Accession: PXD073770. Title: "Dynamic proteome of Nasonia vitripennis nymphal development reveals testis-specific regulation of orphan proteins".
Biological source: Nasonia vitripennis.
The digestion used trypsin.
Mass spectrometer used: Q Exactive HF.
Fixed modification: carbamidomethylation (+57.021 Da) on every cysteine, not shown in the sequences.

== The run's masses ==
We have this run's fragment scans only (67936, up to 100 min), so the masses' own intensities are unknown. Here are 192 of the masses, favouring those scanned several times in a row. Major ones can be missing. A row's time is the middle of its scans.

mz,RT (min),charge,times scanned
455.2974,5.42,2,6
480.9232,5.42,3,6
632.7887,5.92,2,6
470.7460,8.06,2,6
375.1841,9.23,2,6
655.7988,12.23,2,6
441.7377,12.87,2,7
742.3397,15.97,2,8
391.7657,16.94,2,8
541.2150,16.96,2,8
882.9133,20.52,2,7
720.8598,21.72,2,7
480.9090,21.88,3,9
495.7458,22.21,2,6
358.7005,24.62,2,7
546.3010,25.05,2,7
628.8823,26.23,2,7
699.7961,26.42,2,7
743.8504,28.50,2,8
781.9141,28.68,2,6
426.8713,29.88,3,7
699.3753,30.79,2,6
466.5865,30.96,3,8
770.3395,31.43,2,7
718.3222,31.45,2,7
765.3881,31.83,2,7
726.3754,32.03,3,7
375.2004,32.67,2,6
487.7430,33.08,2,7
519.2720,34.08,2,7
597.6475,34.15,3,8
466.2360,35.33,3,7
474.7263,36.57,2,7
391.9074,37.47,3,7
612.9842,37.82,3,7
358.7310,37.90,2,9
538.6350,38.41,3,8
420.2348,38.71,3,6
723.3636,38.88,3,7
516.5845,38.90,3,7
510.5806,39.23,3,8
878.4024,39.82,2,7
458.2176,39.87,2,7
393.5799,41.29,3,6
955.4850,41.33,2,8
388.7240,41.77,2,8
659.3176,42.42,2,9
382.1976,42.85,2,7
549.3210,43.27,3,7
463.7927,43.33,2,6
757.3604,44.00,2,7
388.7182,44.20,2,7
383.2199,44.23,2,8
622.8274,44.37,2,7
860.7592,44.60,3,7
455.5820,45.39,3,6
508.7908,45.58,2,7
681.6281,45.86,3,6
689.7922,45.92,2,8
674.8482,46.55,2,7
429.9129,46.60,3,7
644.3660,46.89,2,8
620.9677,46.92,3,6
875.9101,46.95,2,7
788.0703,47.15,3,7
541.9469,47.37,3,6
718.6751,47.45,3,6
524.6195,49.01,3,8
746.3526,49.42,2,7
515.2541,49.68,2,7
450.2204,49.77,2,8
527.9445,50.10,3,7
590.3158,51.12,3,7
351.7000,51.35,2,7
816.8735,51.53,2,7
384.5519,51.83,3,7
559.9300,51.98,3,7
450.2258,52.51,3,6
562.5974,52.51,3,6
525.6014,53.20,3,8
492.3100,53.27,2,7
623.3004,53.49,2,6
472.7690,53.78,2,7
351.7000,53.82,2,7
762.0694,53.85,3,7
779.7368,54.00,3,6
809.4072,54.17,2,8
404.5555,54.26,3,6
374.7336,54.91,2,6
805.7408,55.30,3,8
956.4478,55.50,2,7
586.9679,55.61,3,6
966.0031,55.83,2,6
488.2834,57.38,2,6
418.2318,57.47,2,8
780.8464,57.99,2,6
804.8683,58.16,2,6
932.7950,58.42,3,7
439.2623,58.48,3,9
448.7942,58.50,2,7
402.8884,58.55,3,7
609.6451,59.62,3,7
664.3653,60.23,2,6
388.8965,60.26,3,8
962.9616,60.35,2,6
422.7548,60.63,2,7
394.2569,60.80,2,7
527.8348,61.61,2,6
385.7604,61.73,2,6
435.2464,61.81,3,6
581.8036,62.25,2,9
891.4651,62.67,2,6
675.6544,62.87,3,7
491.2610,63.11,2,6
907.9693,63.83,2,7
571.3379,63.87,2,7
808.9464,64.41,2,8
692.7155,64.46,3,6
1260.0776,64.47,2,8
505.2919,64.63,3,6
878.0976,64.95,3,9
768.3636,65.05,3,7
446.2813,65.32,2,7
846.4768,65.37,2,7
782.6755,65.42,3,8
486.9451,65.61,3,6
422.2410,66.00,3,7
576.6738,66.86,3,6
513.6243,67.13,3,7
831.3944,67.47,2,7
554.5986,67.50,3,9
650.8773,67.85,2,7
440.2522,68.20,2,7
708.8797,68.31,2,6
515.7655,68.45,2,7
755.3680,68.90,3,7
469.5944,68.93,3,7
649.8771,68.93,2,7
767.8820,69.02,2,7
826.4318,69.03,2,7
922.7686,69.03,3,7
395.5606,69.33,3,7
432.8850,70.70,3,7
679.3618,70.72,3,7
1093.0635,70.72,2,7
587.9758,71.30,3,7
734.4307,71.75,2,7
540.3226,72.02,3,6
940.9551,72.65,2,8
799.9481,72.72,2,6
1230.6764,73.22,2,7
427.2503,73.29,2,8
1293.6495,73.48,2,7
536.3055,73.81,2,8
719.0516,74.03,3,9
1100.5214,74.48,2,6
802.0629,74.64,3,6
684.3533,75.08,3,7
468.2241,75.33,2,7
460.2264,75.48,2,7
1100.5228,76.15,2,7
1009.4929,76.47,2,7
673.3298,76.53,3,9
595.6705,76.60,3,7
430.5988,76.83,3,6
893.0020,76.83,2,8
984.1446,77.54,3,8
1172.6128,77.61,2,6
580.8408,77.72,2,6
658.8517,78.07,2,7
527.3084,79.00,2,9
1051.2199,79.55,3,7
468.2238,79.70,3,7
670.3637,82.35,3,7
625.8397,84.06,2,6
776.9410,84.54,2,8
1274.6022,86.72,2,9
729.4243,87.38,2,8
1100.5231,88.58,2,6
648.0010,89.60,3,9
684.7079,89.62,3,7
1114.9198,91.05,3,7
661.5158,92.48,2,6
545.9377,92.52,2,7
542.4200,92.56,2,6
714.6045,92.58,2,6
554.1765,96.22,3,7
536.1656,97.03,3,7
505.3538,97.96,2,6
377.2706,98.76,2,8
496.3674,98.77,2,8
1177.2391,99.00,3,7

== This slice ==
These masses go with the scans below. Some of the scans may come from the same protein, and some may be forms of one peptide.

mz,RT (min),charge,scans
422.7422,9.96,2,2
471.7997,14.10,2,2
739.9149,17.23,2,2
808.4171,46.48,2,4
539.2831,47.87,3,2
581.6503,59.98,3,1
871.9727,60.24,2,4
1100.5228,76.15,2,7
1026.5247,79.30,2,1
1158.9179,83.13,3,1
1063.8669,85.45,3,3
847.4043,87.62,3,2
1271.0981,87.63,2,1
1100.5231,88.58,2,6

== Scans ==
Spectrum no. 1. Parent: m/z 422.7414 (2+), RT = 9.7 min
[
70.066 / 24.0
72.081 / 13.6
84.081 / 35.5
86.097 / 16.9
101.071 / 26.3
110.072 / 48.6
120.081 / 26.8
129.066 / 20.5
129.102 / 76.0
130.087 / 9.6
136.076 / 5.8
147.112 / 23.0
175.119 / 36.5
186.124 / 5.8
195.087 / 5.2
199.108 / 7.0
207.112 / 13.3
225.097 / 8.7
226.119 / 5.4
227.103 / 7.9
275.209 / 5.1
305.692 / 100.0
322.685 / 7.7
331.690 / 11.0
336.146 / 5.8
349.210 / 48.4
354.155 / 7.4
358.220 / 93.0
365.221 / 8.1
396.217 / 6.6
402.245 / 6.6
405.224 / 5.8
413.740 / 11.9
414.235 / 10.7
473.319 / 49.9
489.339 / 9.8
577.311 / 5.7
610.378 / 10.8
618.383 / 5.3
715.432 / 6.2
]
Interpretation: FSHGLKR
Assignment confidence: 99%
Assigned peaks:
imm(K-NH3)	84.081
imm(L/I)	86.097
imm(H)	110.072
imm(F)	120.081
y1	175.119
internal HG	195.087
a2	207.112
internal SH	225.097
y5²⁺	305.692
y6²⁺	349.210
b3-H2O	354.155
precursor-H2O²⁺	413.740
y4	473.319
y5	610.378
Further peaks fit a co-eluting peptide: GAPETLKK [z=2] - b2 129.066, y1 147.112, b3 226.119, y2 275.209, y4 489.339, y5 618.383, y6 715.432

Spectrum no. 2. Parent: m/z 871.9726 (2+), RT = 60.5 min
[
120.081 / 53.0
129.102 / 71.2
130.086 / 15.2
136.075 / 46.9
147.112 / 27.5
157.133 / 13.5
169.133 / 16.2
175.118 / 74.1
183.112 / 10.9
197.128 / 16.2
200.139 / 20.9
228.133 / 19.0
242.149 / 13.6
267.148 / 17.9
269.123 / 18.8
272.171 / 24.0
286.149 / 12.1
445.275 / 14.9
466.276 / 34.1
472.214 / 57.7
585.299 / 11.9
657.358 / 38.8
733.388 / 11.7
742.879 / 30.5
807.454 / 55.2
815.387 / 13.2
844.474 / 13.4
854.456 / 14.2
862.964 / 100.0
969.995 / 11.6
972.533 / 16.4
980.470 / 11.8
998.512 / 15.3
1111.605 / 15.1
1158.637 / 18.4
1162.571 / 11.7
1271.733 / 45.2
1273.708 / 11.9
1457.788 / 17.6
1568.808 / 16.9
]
Interpretation: ERADLSVQVIQLSER
Assignment confidence: 99%
Assigned peaks:
y1	175.118
internal VQ-CO	200.139
internal VQ	228.133
internal IQ	242.149
b2-NH3	269.123
b2	286.149
b4	472.214
b5	585.299
y14²⁺	807.454
y7	844.474
precursor-H2O²⁺	862.964
y8	972.533
b9	998.512
b10	1111.605
y10	1158.637
y11	1271.733
y13	1457.788
b14	1568.808

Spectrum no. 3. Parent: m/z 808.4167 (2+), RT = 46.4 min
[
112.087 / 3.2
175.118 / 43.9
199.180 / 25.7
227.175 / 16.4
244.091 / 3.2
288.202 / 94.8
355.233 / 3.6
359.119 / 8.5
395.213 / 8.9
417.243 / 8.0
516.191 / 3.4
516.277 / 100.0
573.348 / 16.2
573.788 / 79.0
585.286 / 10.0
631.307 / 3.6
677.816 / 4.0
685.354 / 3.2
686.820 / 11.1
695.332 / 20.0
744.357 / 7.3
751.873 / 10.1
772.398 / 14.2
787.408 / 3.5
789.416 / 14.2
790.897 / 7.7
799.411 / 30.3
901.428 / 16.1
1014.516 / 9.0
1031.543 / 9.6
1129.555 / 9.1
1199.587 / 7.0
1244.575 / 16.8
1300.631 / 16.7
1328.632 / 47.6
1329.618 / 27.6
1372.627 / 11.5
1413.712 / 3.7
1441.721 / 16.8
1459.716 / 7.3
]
Interpretation: LLQDDLESERELR
Assignment confidence: 99%
Assigned peaks:
imm(R-NH3)	112.087
y1	175.118
a2	199.180
b2	227.175
internal QD	244.091
y2	288.202
b3	355.233
internal QDD	359.119
y6²⁺	395.213
y3	417.243
y8²⁺	516.277
y4	573.348
y9²⁺	573.788
b5	585.286
y10²⁺	631.307
y5-NH3	685.354
y11-NH3²⁺	686.820
y11²⁺	695.332
y12²⁺	751.873
y6-NH3	772.398
y6	789.416
precursor-H2O²⁺	799.411
y7-NH3	901.428
y8-NH3	1014.516
y8	1031.543
y9-NH3	1129.555
b10	1199.587
y10-NH3	1244.575
a11	1300.631
b11	1328.632
y11-NH3	1372.627
a12	1413.712
b12	1441.721

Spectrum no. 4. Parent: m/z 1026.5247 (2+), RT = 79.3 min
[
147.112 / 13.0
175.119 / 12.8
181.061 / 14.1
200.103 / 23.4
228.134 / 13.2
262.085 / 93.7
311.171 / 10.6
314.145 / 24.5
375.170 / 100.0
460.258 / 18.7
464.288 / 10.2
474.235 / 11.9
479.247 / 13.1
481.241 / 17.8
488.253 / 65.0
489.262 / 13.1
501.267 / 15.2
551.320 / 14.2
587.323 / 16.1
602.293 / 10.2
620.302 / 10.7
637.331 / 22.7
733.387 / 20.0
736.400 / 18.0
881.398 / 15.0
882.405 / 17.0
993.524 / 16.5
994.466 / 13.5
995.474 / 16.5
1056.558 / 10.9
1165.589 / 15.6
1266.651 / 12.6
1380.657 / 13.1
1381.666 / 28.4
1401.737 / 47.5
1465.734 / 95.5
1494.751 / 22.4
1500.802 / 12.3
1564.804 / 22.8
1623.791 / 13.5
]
Interpretation: NM(+15.99)IIVPEM(+15.99)VGSIVGVYNGK
Assignment confidence: 99%
Assigned peaks:
y1	147.112
b2	262.085
b3-CH4SO	311.171
b3	375.170
a4	460.258
y4	481.241
b4	488.253
b5	587.323
y6-NH3	620.302
y6	637.331
y7	736.400
y14-CH4SO	1401.737
y14	1465.734
y15-CH4SO	1500.802
y15	1564.804
Further peaks fit a co-eluting peptide: AQNLEIDTGIISWESSSAK [z=2] - b2 200.103, b3 314.145, y5 479.247, y8 881.398, y13 1380.657

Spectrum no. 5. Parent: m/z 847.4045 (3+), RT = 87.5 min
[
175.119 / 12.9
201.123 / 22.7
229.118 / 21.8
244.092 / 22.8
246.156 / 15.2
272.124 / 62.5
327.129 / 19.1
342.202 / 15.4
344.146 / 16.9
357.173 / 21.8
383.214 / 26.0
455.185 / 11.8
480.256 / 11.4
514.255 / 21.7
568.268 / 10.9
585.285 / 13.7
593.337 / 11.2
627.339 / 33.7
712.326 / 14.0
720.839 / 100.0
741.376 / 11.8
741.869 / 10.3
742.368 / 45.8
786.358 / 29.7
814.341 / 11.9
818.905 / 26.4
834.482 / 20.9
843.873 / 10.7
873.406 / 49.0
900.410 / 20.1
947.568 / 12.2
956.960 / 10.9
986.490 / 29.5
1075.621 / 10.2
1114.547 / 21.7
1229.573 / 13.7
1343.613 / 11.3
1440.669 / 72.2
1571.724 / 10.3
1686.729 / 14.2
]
Interpretation: GVDLDQLLDMPNDQLMDLMHAR
Assignment confidence: 99%
Assigned peaks:
y1	175.119
internal DL-CO	201.123
internal DL	229.118
internal DQ	244.092
y2	246.156
b3	272.124
internal PND	327.129
internal LLD	342.202
internal DLD	344.146
y3	383.214
internal PNDQ	455.185
y4	514.255
internal PNDQL	568.268
y5	627.339
y12-NH3²⁺	712.326
y12²⁺	720.839
b7	741.376
y6	742.368
y13²⁺	786.358
y14²⁺	843.873
y7	873.406
y15²⁺	900.410
y16²⁺	956.960
y8	986.490
y9	1114.547
y10	1229.573
y11	1343.613
y12	1440.669
y13	1571.724
y14	1686.729

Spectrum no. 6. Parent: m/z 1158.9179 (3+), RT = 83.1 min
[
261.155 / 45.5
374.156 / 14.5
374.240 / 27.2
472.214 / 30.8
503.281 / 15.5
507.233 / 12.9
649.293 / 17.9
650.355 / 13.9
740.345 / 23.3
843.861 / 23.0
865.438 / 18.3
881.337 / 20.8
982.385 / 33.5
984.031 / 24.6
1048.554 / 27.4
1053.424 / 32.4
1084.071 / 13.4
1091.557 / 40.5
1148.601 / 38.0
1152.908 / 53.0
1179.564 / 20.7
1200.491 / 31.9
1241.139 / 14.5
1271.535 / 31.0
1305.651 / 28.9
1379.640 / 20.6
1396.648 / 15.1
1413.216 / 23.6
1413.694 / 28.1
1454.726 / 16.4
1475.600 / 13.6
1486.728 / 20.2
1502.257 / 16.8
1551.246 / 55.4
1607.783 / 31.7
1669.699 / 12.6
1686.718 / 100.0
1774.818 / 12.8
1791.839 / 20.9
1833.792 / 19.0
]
Interpretation: ERADLSVQVIQLSERLEEAEGGAESQFEINK
Assignment confidence: 90%
Assigned peaks:
y2	261.155
y3	374.240
b4	472.214
y4	503.281
y5	650.355
y7	865.438
b17²⁺	984.031
b18²⁺	1048.554
b19²⁺	1084.071
b20²⁺	1148.601
precursor-H2O³⁺	1152.908
y11	1179.564
b23²⁺	1241.139
b24²⁺	1305.651
y13	1379.640
b26²⁺	1413.216
b27²⁺	1486.728
y27²⁺	1502.257
b28²⁺	1551.246
b29²⁺	1607.783
Further peaks fit a co-eluting peptide: QTFPGHESDINAVTFFPNGFAFATGSDDATCR [z=3] - y4 507.233, y8 881.337, y9 982.385, y10 1053.424, y11 1200.491, y12 1271.535, b13 1396.648, y16 1686.718, b16 1791.839, y17 1833.792

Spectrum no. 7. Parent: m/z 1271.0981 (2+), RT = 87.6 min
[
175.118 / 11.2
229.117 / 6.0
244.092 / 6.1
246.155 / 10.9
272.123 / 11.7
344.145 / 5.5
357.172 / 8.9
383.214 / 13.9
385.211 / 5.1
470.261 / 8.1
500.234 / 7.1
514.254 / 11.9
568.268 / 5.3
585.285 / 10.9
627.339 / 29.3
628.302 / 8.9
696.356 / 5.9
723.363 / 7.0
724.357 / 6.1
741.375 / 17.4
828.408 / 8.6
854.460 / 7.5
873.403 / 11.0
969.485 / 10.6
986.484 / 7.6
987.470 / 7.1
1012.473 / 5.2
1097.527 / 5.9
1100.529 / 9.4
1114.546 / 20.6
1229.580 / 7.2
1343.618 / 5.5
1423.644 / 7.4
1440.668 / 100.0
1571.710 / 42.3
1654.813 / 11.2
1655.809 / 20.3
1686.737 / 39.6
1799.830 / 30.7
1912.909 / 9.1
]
Interpretation: GVDLDQLLDMPNDQLMDLMHAR as its M+1 isotope
Assignment confidence: 99%
Assigned peaks:
y1	175.118
internal DL	229.117
internal DQ	244.092
y2	246.155
b3	272.123
internal DLD	344.145
y3	383.214
b4	385.211
internal LDQL	470.261
b5	500.234
y4	514.254
internal PNDQL	568.268
y5	627.339
b7-H2O	723.363
b7-NH3	724.357
b7	741.375
b8	854.460
y7	873.403
b9	969.485
y8	986.484
y17-NH3²⁺	1012.473
y9-NH3	1097.527
b10	1100.529
y9	1114.546
y10	1229.580
y11	1343.618
y12-NH3	1423.644
y12	1440.668
y13	1571.710
y14	1686.737
y15	1799.830
y16	1912.909

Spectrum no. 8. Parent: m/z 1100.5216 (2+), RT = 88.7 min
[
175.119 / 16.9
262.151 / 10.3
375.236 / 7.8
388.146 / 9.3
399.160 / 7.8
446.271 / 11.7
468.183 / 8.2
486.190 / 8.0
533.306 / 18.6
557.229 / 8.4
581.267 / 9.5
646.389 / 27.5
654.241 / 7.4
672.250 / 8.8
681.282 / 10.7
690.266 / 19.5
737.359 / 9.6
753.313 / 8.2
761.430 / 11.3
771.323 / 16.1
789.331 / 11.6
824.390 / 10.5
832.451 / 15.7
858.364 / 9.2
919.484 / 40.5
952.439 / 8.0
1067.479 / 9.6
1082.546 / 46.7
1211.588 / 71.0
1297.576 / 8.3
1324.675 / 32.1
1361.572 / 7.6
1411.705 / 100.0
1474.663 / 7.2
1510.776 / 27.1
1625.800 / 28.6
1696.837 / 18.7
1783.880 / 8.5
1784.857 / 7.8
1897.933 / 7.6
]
Interpretation: SSGAGGSADVSIEYSADLSALSR
Assignment confidence: 99%
Assigned peaks:
y1	175.119
y2	262.151
y3	375.236
b6-H2O	399.160
y4	446.271
b7-H2O	486.190
y5	533.306
b8-H2O	557.229
y6	646.389
b9	690.266
b10-H2O	771.323
b10	789.331
y8	832.451
b11-H2O	858.364
y9	919.484
y10	1082.546
y11	1211.588
y12	1324.675
y13	1411.705
y14	1510.776
y15	1625.800
y16	1696.837
y17	1783.880

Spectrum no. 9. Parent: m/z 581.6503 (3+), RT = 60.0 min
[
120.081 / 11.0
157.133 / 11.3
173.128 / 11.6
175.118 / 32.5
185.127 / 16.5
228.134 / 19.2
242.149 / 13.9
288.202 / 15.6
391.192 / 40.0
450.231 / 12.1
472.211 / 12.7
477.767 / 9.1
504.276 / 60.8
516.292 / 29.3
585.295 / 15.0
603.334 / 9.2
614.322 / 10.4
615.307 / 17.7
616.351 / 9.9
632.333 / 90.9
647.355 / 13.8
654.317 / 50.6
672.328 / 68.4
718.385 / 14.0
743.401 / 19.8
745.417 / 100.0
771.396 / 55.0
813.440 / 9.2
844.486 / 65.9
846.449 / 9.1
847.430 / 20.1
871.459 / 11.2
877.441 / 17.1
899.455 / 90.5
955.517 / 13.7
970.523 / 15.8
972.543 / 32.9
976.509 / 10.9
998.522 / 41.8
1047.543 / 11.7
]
Same neutral mass as scan 2, in a different charge state and at about the same time. Recurring here: scan 2's b4, b5, b9, y1, y7 and y8.
Interpretation: ERADLSVQVIQLSER
Assignment confidence: 99%
Assigned peaks:
y1	175.118
internal VQ	228.134
internal IQ	242.149
y3	391.192
b8²⁺	450.231
b4	472.211
y8-H2O²⁺	477.767
y4	504.276
b5	585.295
y5-H2O	614.322
y5-NH3	615.307
y5	632.333
b6-H2O	654.317
b6	672.328
a7	743.401
y6	745.417
b7	771.396
y7	844.486
a8	871.459
b8	899.455
y8-NH3	955.517
a9	970.523
y8	972.543
b9	998.522

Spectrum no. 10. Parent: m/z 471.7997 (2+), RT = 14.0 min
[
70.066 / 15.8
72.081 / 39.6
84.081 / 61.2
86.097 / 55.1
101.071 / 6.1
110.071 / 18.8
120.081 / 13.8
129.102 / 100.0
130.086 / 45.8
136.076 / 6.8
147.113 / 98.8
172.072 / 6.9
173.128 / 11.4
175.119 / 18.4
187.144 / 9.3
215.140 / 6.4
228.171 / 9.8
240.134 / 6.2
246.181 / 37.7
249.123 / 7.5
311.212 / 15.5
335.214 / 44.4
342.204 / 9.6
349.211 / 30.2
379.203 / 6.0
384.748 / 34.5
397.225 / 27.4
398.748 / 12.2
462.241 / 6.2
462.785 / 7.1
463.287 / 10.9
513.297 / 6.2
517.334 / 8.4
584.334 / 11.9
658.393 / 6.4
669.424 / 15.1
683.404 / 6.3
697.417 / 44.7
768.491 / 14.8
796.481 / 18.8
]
Interpretation: RKPMALVK
Assignment confidence: 99%
Assigned peaks:
imm(P)	70.066
imm(V)	72.081
imm(K-NH3)	84.081
imm(L/I)	86.097
y1-H2O	129.102
y1-NH3	130.086
y1	147.113
y2-H2O	228.171
y2	246.181
b6²⁺	349.211
b7²⁺	398.748
precursor-NH3²⁺	463.287
b4	513.297
b5	584.334
y6	658.393
a6	669.424
b6	697.417
a7	768.491
b7	796.481

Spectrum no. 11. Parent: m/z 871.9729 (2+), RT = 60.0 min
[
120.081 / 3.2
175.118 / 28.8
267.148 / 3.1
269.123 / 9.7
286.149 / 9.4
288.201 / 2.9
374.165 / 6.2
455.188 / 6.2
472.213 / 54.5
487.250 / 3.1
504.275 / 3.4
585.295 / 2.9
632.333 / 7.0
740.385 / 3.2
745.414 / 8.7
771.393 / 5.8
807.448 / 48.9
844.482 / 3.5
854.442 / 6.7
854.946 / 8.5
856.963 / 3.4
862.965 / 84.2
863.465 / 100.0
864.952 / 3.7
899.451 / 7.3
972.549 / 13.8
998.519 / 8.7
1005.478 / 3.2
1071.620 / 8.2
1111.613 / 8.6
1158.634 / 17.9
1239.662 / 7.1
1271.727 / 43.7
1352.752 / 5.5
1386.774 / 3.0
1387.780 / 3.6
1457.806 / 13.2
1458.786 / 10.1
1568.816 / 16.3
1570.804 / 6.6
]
Same precursor as scan 2 and at about the same time. Shared peaks include scan 2's b14, y1, y7, y8, y10, y11, y13 and y14²⁺.
Interpretation: ERADLSVQVIQLSER
Assignment confidence: 99%
Assigned peaks:
y1	175.118
b2-NH3	269.123
b2	286.149
y3-NH3	374.165
b4-NH3	455.188
b4	472.213
y4-NH3	487.250
y4	504.275
b5	585.295
y5	632.333
y6	745.414
b7	771.393
y14²⁺	807.448
y7	844.482
precursor-H2O²⁺	862.965
precursor-NH3²⁺	863.465
b8	899.451
y8	972.549
b9	998.519
y9	1071.620
b10	1111.613
y10	1158.634
b11	1239.662
y11	1271.727
b12	1352.752
y13	1457.806
b14	1568.816

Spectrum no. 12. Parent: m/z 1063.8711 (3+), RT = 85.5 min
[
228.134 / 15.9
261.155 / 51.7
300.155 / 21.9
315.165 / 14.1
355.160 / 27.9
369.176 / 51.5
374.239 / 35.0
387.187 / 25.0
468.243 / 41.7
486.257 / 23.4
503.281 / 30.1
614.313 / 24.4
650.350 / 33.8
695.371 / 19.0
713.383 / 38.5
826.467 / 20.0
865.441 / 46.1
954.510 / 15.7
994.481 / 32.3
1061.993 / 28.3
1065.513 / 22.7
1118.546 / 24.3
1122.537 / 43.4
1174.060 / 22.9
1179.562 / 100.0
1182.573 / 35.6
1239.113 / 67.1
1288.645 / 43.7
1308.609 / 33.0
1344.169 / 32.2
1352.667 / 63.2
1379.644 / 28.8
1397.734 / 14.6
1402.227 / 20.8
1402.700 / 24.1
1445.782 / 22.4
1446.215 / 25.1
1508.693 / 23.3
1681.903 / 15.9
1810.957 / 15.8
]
Compared with scan 6, this peptide measures about 285.14 Da lighter. Recurring here: that scan's y2, y3, y4, y5, y7, y11 and y13. Moved by the same mass, divided by the ion's charge: that scan's b27²⁺ to 1344.169 (b25²⁺ here).
Interpretation: ADLSVQVIQLSERLEEAEGGAESQFEINK
Assignment confidence: 99%
Assigned peaks:
internal VQ	228.134
y2	261.155
b3	300.155
internal SVQ	315.165
b4-H2O	369.176
y3	374.239
b4	387.187
b5-H2O	468.243
b5	486.257
y4	503.281
b6	614.313
y5	650.350
b7-H2O	695.371
b7	713.383
b8	826.467
y7	865.441
y8	994.481
y19²⁺	1061.993
y9	1065.513
y20²⁺	1118.546
y10	1122.537
y21-NH3²⁺	1174.060
y11	1179.562
y21²⁺	1182.573
y22²⁺	1239.113
y23²⁺	1288.645
y12	1308.609
b25²⁺	1344.169
y24²⁺	1352.667
y13	1379.644
y14	1508.693
b15	1681.903
b16	1810.957

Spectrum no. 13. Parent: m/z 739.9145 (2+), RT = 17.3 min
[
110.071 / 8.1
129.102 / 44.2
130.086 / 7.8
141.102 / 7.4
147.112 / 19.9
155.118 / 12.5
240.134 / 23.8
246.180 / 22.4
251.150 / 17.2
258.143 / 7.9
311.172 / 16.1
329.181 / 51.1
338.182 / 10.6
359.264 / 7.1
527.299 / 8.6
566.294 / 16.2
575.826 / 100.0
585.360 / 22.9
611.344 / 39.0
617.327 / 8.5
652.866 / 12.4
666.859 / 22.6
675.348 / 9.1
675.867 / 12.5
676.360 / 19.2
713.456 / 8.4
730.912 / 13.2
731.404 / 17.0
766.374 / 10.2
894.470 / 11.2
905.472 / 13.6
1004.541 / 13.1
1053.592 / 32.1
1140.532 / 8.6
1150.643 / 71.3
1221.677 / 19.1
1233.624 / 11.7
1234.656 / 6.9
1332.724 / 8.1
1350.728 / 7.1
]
Interpretation: KEAPPNEKPEIVK
Assignment confidence: 99%
Assigned peaks:
y1-H2O	129.102
y1-NH3	130.086
y1	147.112
b2-H2O	240.134
y2	246.180
b2	258.143
b3-H2O	311.172
b3	329.181
y3	359.264
y9²⁺	527.299
internal PPNEK	566.294
y10²⁺	575.826
y5	585.360
y11²⁺	611.344
b11²⁺	617.327
b12²⁺	666.859
y12²⁺	675.867
y6	713.456
precursor-H2O²⁺	730.912
precursor-NH3²⁺	731.404
b7	766.374
b8	894.470
y9	1053.592
y10	1150.643
y11	1221.677
b12	1332.724
y12	1350.728

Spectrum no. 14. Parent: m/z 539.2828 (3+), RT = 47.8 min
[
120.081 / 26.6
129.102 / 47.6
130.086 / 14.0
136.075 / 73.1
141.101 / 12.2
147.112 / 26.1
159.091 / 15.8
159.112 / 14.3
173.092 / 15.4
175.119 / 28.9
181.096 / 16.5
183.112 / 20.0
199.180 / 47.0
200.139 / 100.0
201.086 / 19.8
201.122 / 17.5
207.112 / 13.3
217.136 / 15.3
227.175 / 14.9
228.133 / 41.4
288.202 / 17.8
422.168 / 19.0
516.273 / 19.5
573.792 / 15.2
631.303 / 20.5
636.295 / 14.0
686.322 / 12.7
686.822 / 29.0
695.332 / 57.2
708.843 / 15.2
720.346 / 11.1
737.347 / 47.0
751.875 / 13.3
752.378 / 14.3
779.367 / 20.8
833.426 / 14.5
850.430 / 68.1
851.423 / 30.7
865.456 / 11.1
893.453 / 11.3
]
The same neutral mass as scan 3, in a different charge state. Shared peaks include scan 3's b2, y1, y2, y8²⁺, y9²⁺, y10²⁺, y11²⁺ and y12²⁺.
Interpretation: LLQDDLESERELR
Assignment confidence: 99%
Assigned peaks:
y1	175.119
a2	199.180
b2	227.175
y2	288.202
y8²⁺	516.273
y9²⁺	573.792
y10²⁺	631.303
y11-H2O²⁺	686.322
y11-NH3²⁺	686.822
y11²⁺	695.332
y12²⁺	751.875
y12²⁺ 13C	752.378

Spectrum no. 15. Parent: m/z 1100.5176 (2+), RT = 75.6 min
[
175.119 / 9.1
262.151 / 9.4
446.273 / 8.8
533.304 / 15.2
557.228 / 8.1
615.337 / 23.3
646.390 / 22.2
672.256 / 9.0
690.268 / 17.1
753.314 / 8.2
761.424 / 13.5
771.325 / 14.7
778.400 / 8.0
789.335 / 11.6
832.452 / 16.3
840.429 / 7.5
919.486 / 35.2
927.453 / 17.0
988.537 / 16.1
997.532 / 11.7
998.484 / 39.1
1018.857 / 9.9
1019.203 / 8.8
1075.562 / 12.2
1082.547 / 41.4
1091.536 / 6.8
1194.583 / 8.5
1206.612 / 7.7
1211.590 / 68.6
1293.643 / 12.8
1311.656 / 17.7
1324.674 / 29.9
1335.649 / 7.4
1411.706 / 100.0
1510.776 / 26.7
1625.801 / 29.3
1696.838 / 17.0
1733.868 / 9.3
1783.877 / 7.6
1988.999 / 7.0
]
Same precursor as scan 8, but 13 min earlier. The peaks in common include scan 8's y10, y11, y12, y13, y14, y15, y16 and y17.
Interpretation: SSGAGGSADVSIEYSADLSALSR
Assignment confidence: 99%
Assigned peaks:
y1	175.119
y2	262.151
y4	446.273
y5	533.304
b8-H2O	557.228
y6	646.390
b9-H2O	672.256
b9	690.268
b10-H2O	771.325
b10	789.335
y8	832.452
y9	919.486
y10	1082.547
y11	1211.590
y12	1324.674
y13	1411.706
y14	1510.776
y15	1625.801
y16	1696.838
y17	1783.877

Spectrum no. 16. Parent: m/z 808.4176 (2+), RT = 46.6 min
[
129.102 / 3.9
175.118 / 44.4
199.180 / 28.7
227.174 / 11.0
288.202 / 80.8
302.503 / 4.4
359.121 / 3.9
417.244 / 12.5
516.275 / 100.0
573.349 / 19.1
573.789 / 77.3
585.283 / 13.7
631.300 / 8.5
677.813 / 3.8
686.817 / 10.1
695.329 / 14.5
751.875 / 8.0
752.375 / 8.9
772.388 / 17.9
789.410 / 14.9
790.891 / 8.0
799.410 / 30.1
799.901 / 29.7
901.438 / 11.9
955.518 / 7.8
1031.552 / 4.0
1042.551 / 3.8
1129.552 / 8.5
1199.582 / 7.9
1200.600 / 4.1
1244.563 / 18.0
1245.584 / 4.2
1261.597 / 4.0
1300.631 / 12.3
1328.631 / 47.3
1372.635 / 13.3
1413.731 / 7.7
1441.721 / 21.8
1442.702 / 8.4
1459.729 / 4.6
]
The same precursor as scan 3 and at about the same time. The peaks in common include scan 3's y4, y6, y8, y8²⁺, y9²⁺, y10²⁺, y11²⁺ and y12²⁺.
Interpretation: LLQDDLESERELR
Assignment confidence: 99%
Assigned peaks:
y1	175.118
a2	199.180
b2	227.174
y2	288.202
internal QDD	359.121
y3	417.244
y8²⁺	516.275
y4	573.349
y9²⁺	573.789
b5	585.283
y10²⁺	631.300
y11-NH3²⁺	686.817
y11²⁺	695.329
y12²⁺	751.875
y12²⁺ 13C	752.375
y6-NH3	772.388
y6	789.410
precursor-H2O²⁺	799.410
precursor-NH3²⁺	799.901
y7-NH3	901.438
y8	1031.552
y9-NH3	1129.552
b10	1199.582
y10-NH3	1244.563
y10	1261.597
a11	1300.631
b11	1328.631
y11-NH3	1372.635
b12	1441.721

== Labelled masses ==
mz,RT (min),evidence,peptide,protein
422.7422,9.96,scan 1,FSHGLKR,40S ribosomal protein S15 (A0A7M7LL64)
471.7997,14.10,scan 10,RKPMALVK,40S ribosomal protein S15 (A0A7M7LL64)
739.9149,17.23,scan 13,KEAPPNEKPEIVK,40S ribosomal protein S15 (A0A7M7LL64)
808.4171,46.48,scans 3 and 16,LLQDDLESERELR,Paramyosin (A0A7M7H8N9)
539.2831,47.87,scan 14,LLQDDLESERELR,Paramyosin (A0A7M7H8N9)
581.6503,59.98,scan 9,ERADLSVQVIQLSER,Paramyosin (A0A7M7H8N9)
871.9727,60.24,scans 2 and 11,ERADLSVQVIQLSER,Paramyosin (A0A7M7H8N9)
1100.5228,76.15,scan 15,SSGAGGSADVSIEYSADLSALSR,Paramyosin (A0A7M7H8N9)
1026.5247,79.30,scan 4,NM(+15.99)IIVPEM(+15.99)VGSIVGVYNGK,40S ribosomal protein S15 (A0A7M7LL64)
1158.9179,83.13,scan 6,ERADLSVQVIQLSERLEEAEGGAESQFEINK,Paramyosin (A0A7M7H8N9)
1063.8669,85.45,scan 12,ADLSVQVIQLSERLEEAEGGAESQFEINK,Paramyosin (A0A7M7H8N9)
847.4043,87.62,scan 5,GVDLDQLLDMPNDQLMDLMHAR,40S ribosomal protein S15 (A0A7M7LL64)
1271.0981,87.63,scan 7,GVDLDQLLDMPNDQLMDLMHAR as its M+1 isotope,40S ribosomal protein S15 (A0A7M7LL64)
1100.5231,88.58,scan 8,SSGAGGSADVSIEYSADLSALSR,Paramyosin (A0A7M7H8N9)

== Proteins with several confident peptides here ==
- Scans 1, 4, 5, 7, 10 and 13: 5 peptides of 40S ribosomal protein S15 (100113507, A0A7M7LL64). These scans cover residues 21-42, 47-60, 67-79 and 84-102 of its 147 residues.
- Scans 2, 3, 6, 8, 9, 11, 12, 14, 15 and 16: 5 peptides of Paramyosin (100114679, A0A7M7H8N9). These scans cover residues 16-38, 45-57 and 63-93 of its 877 residues.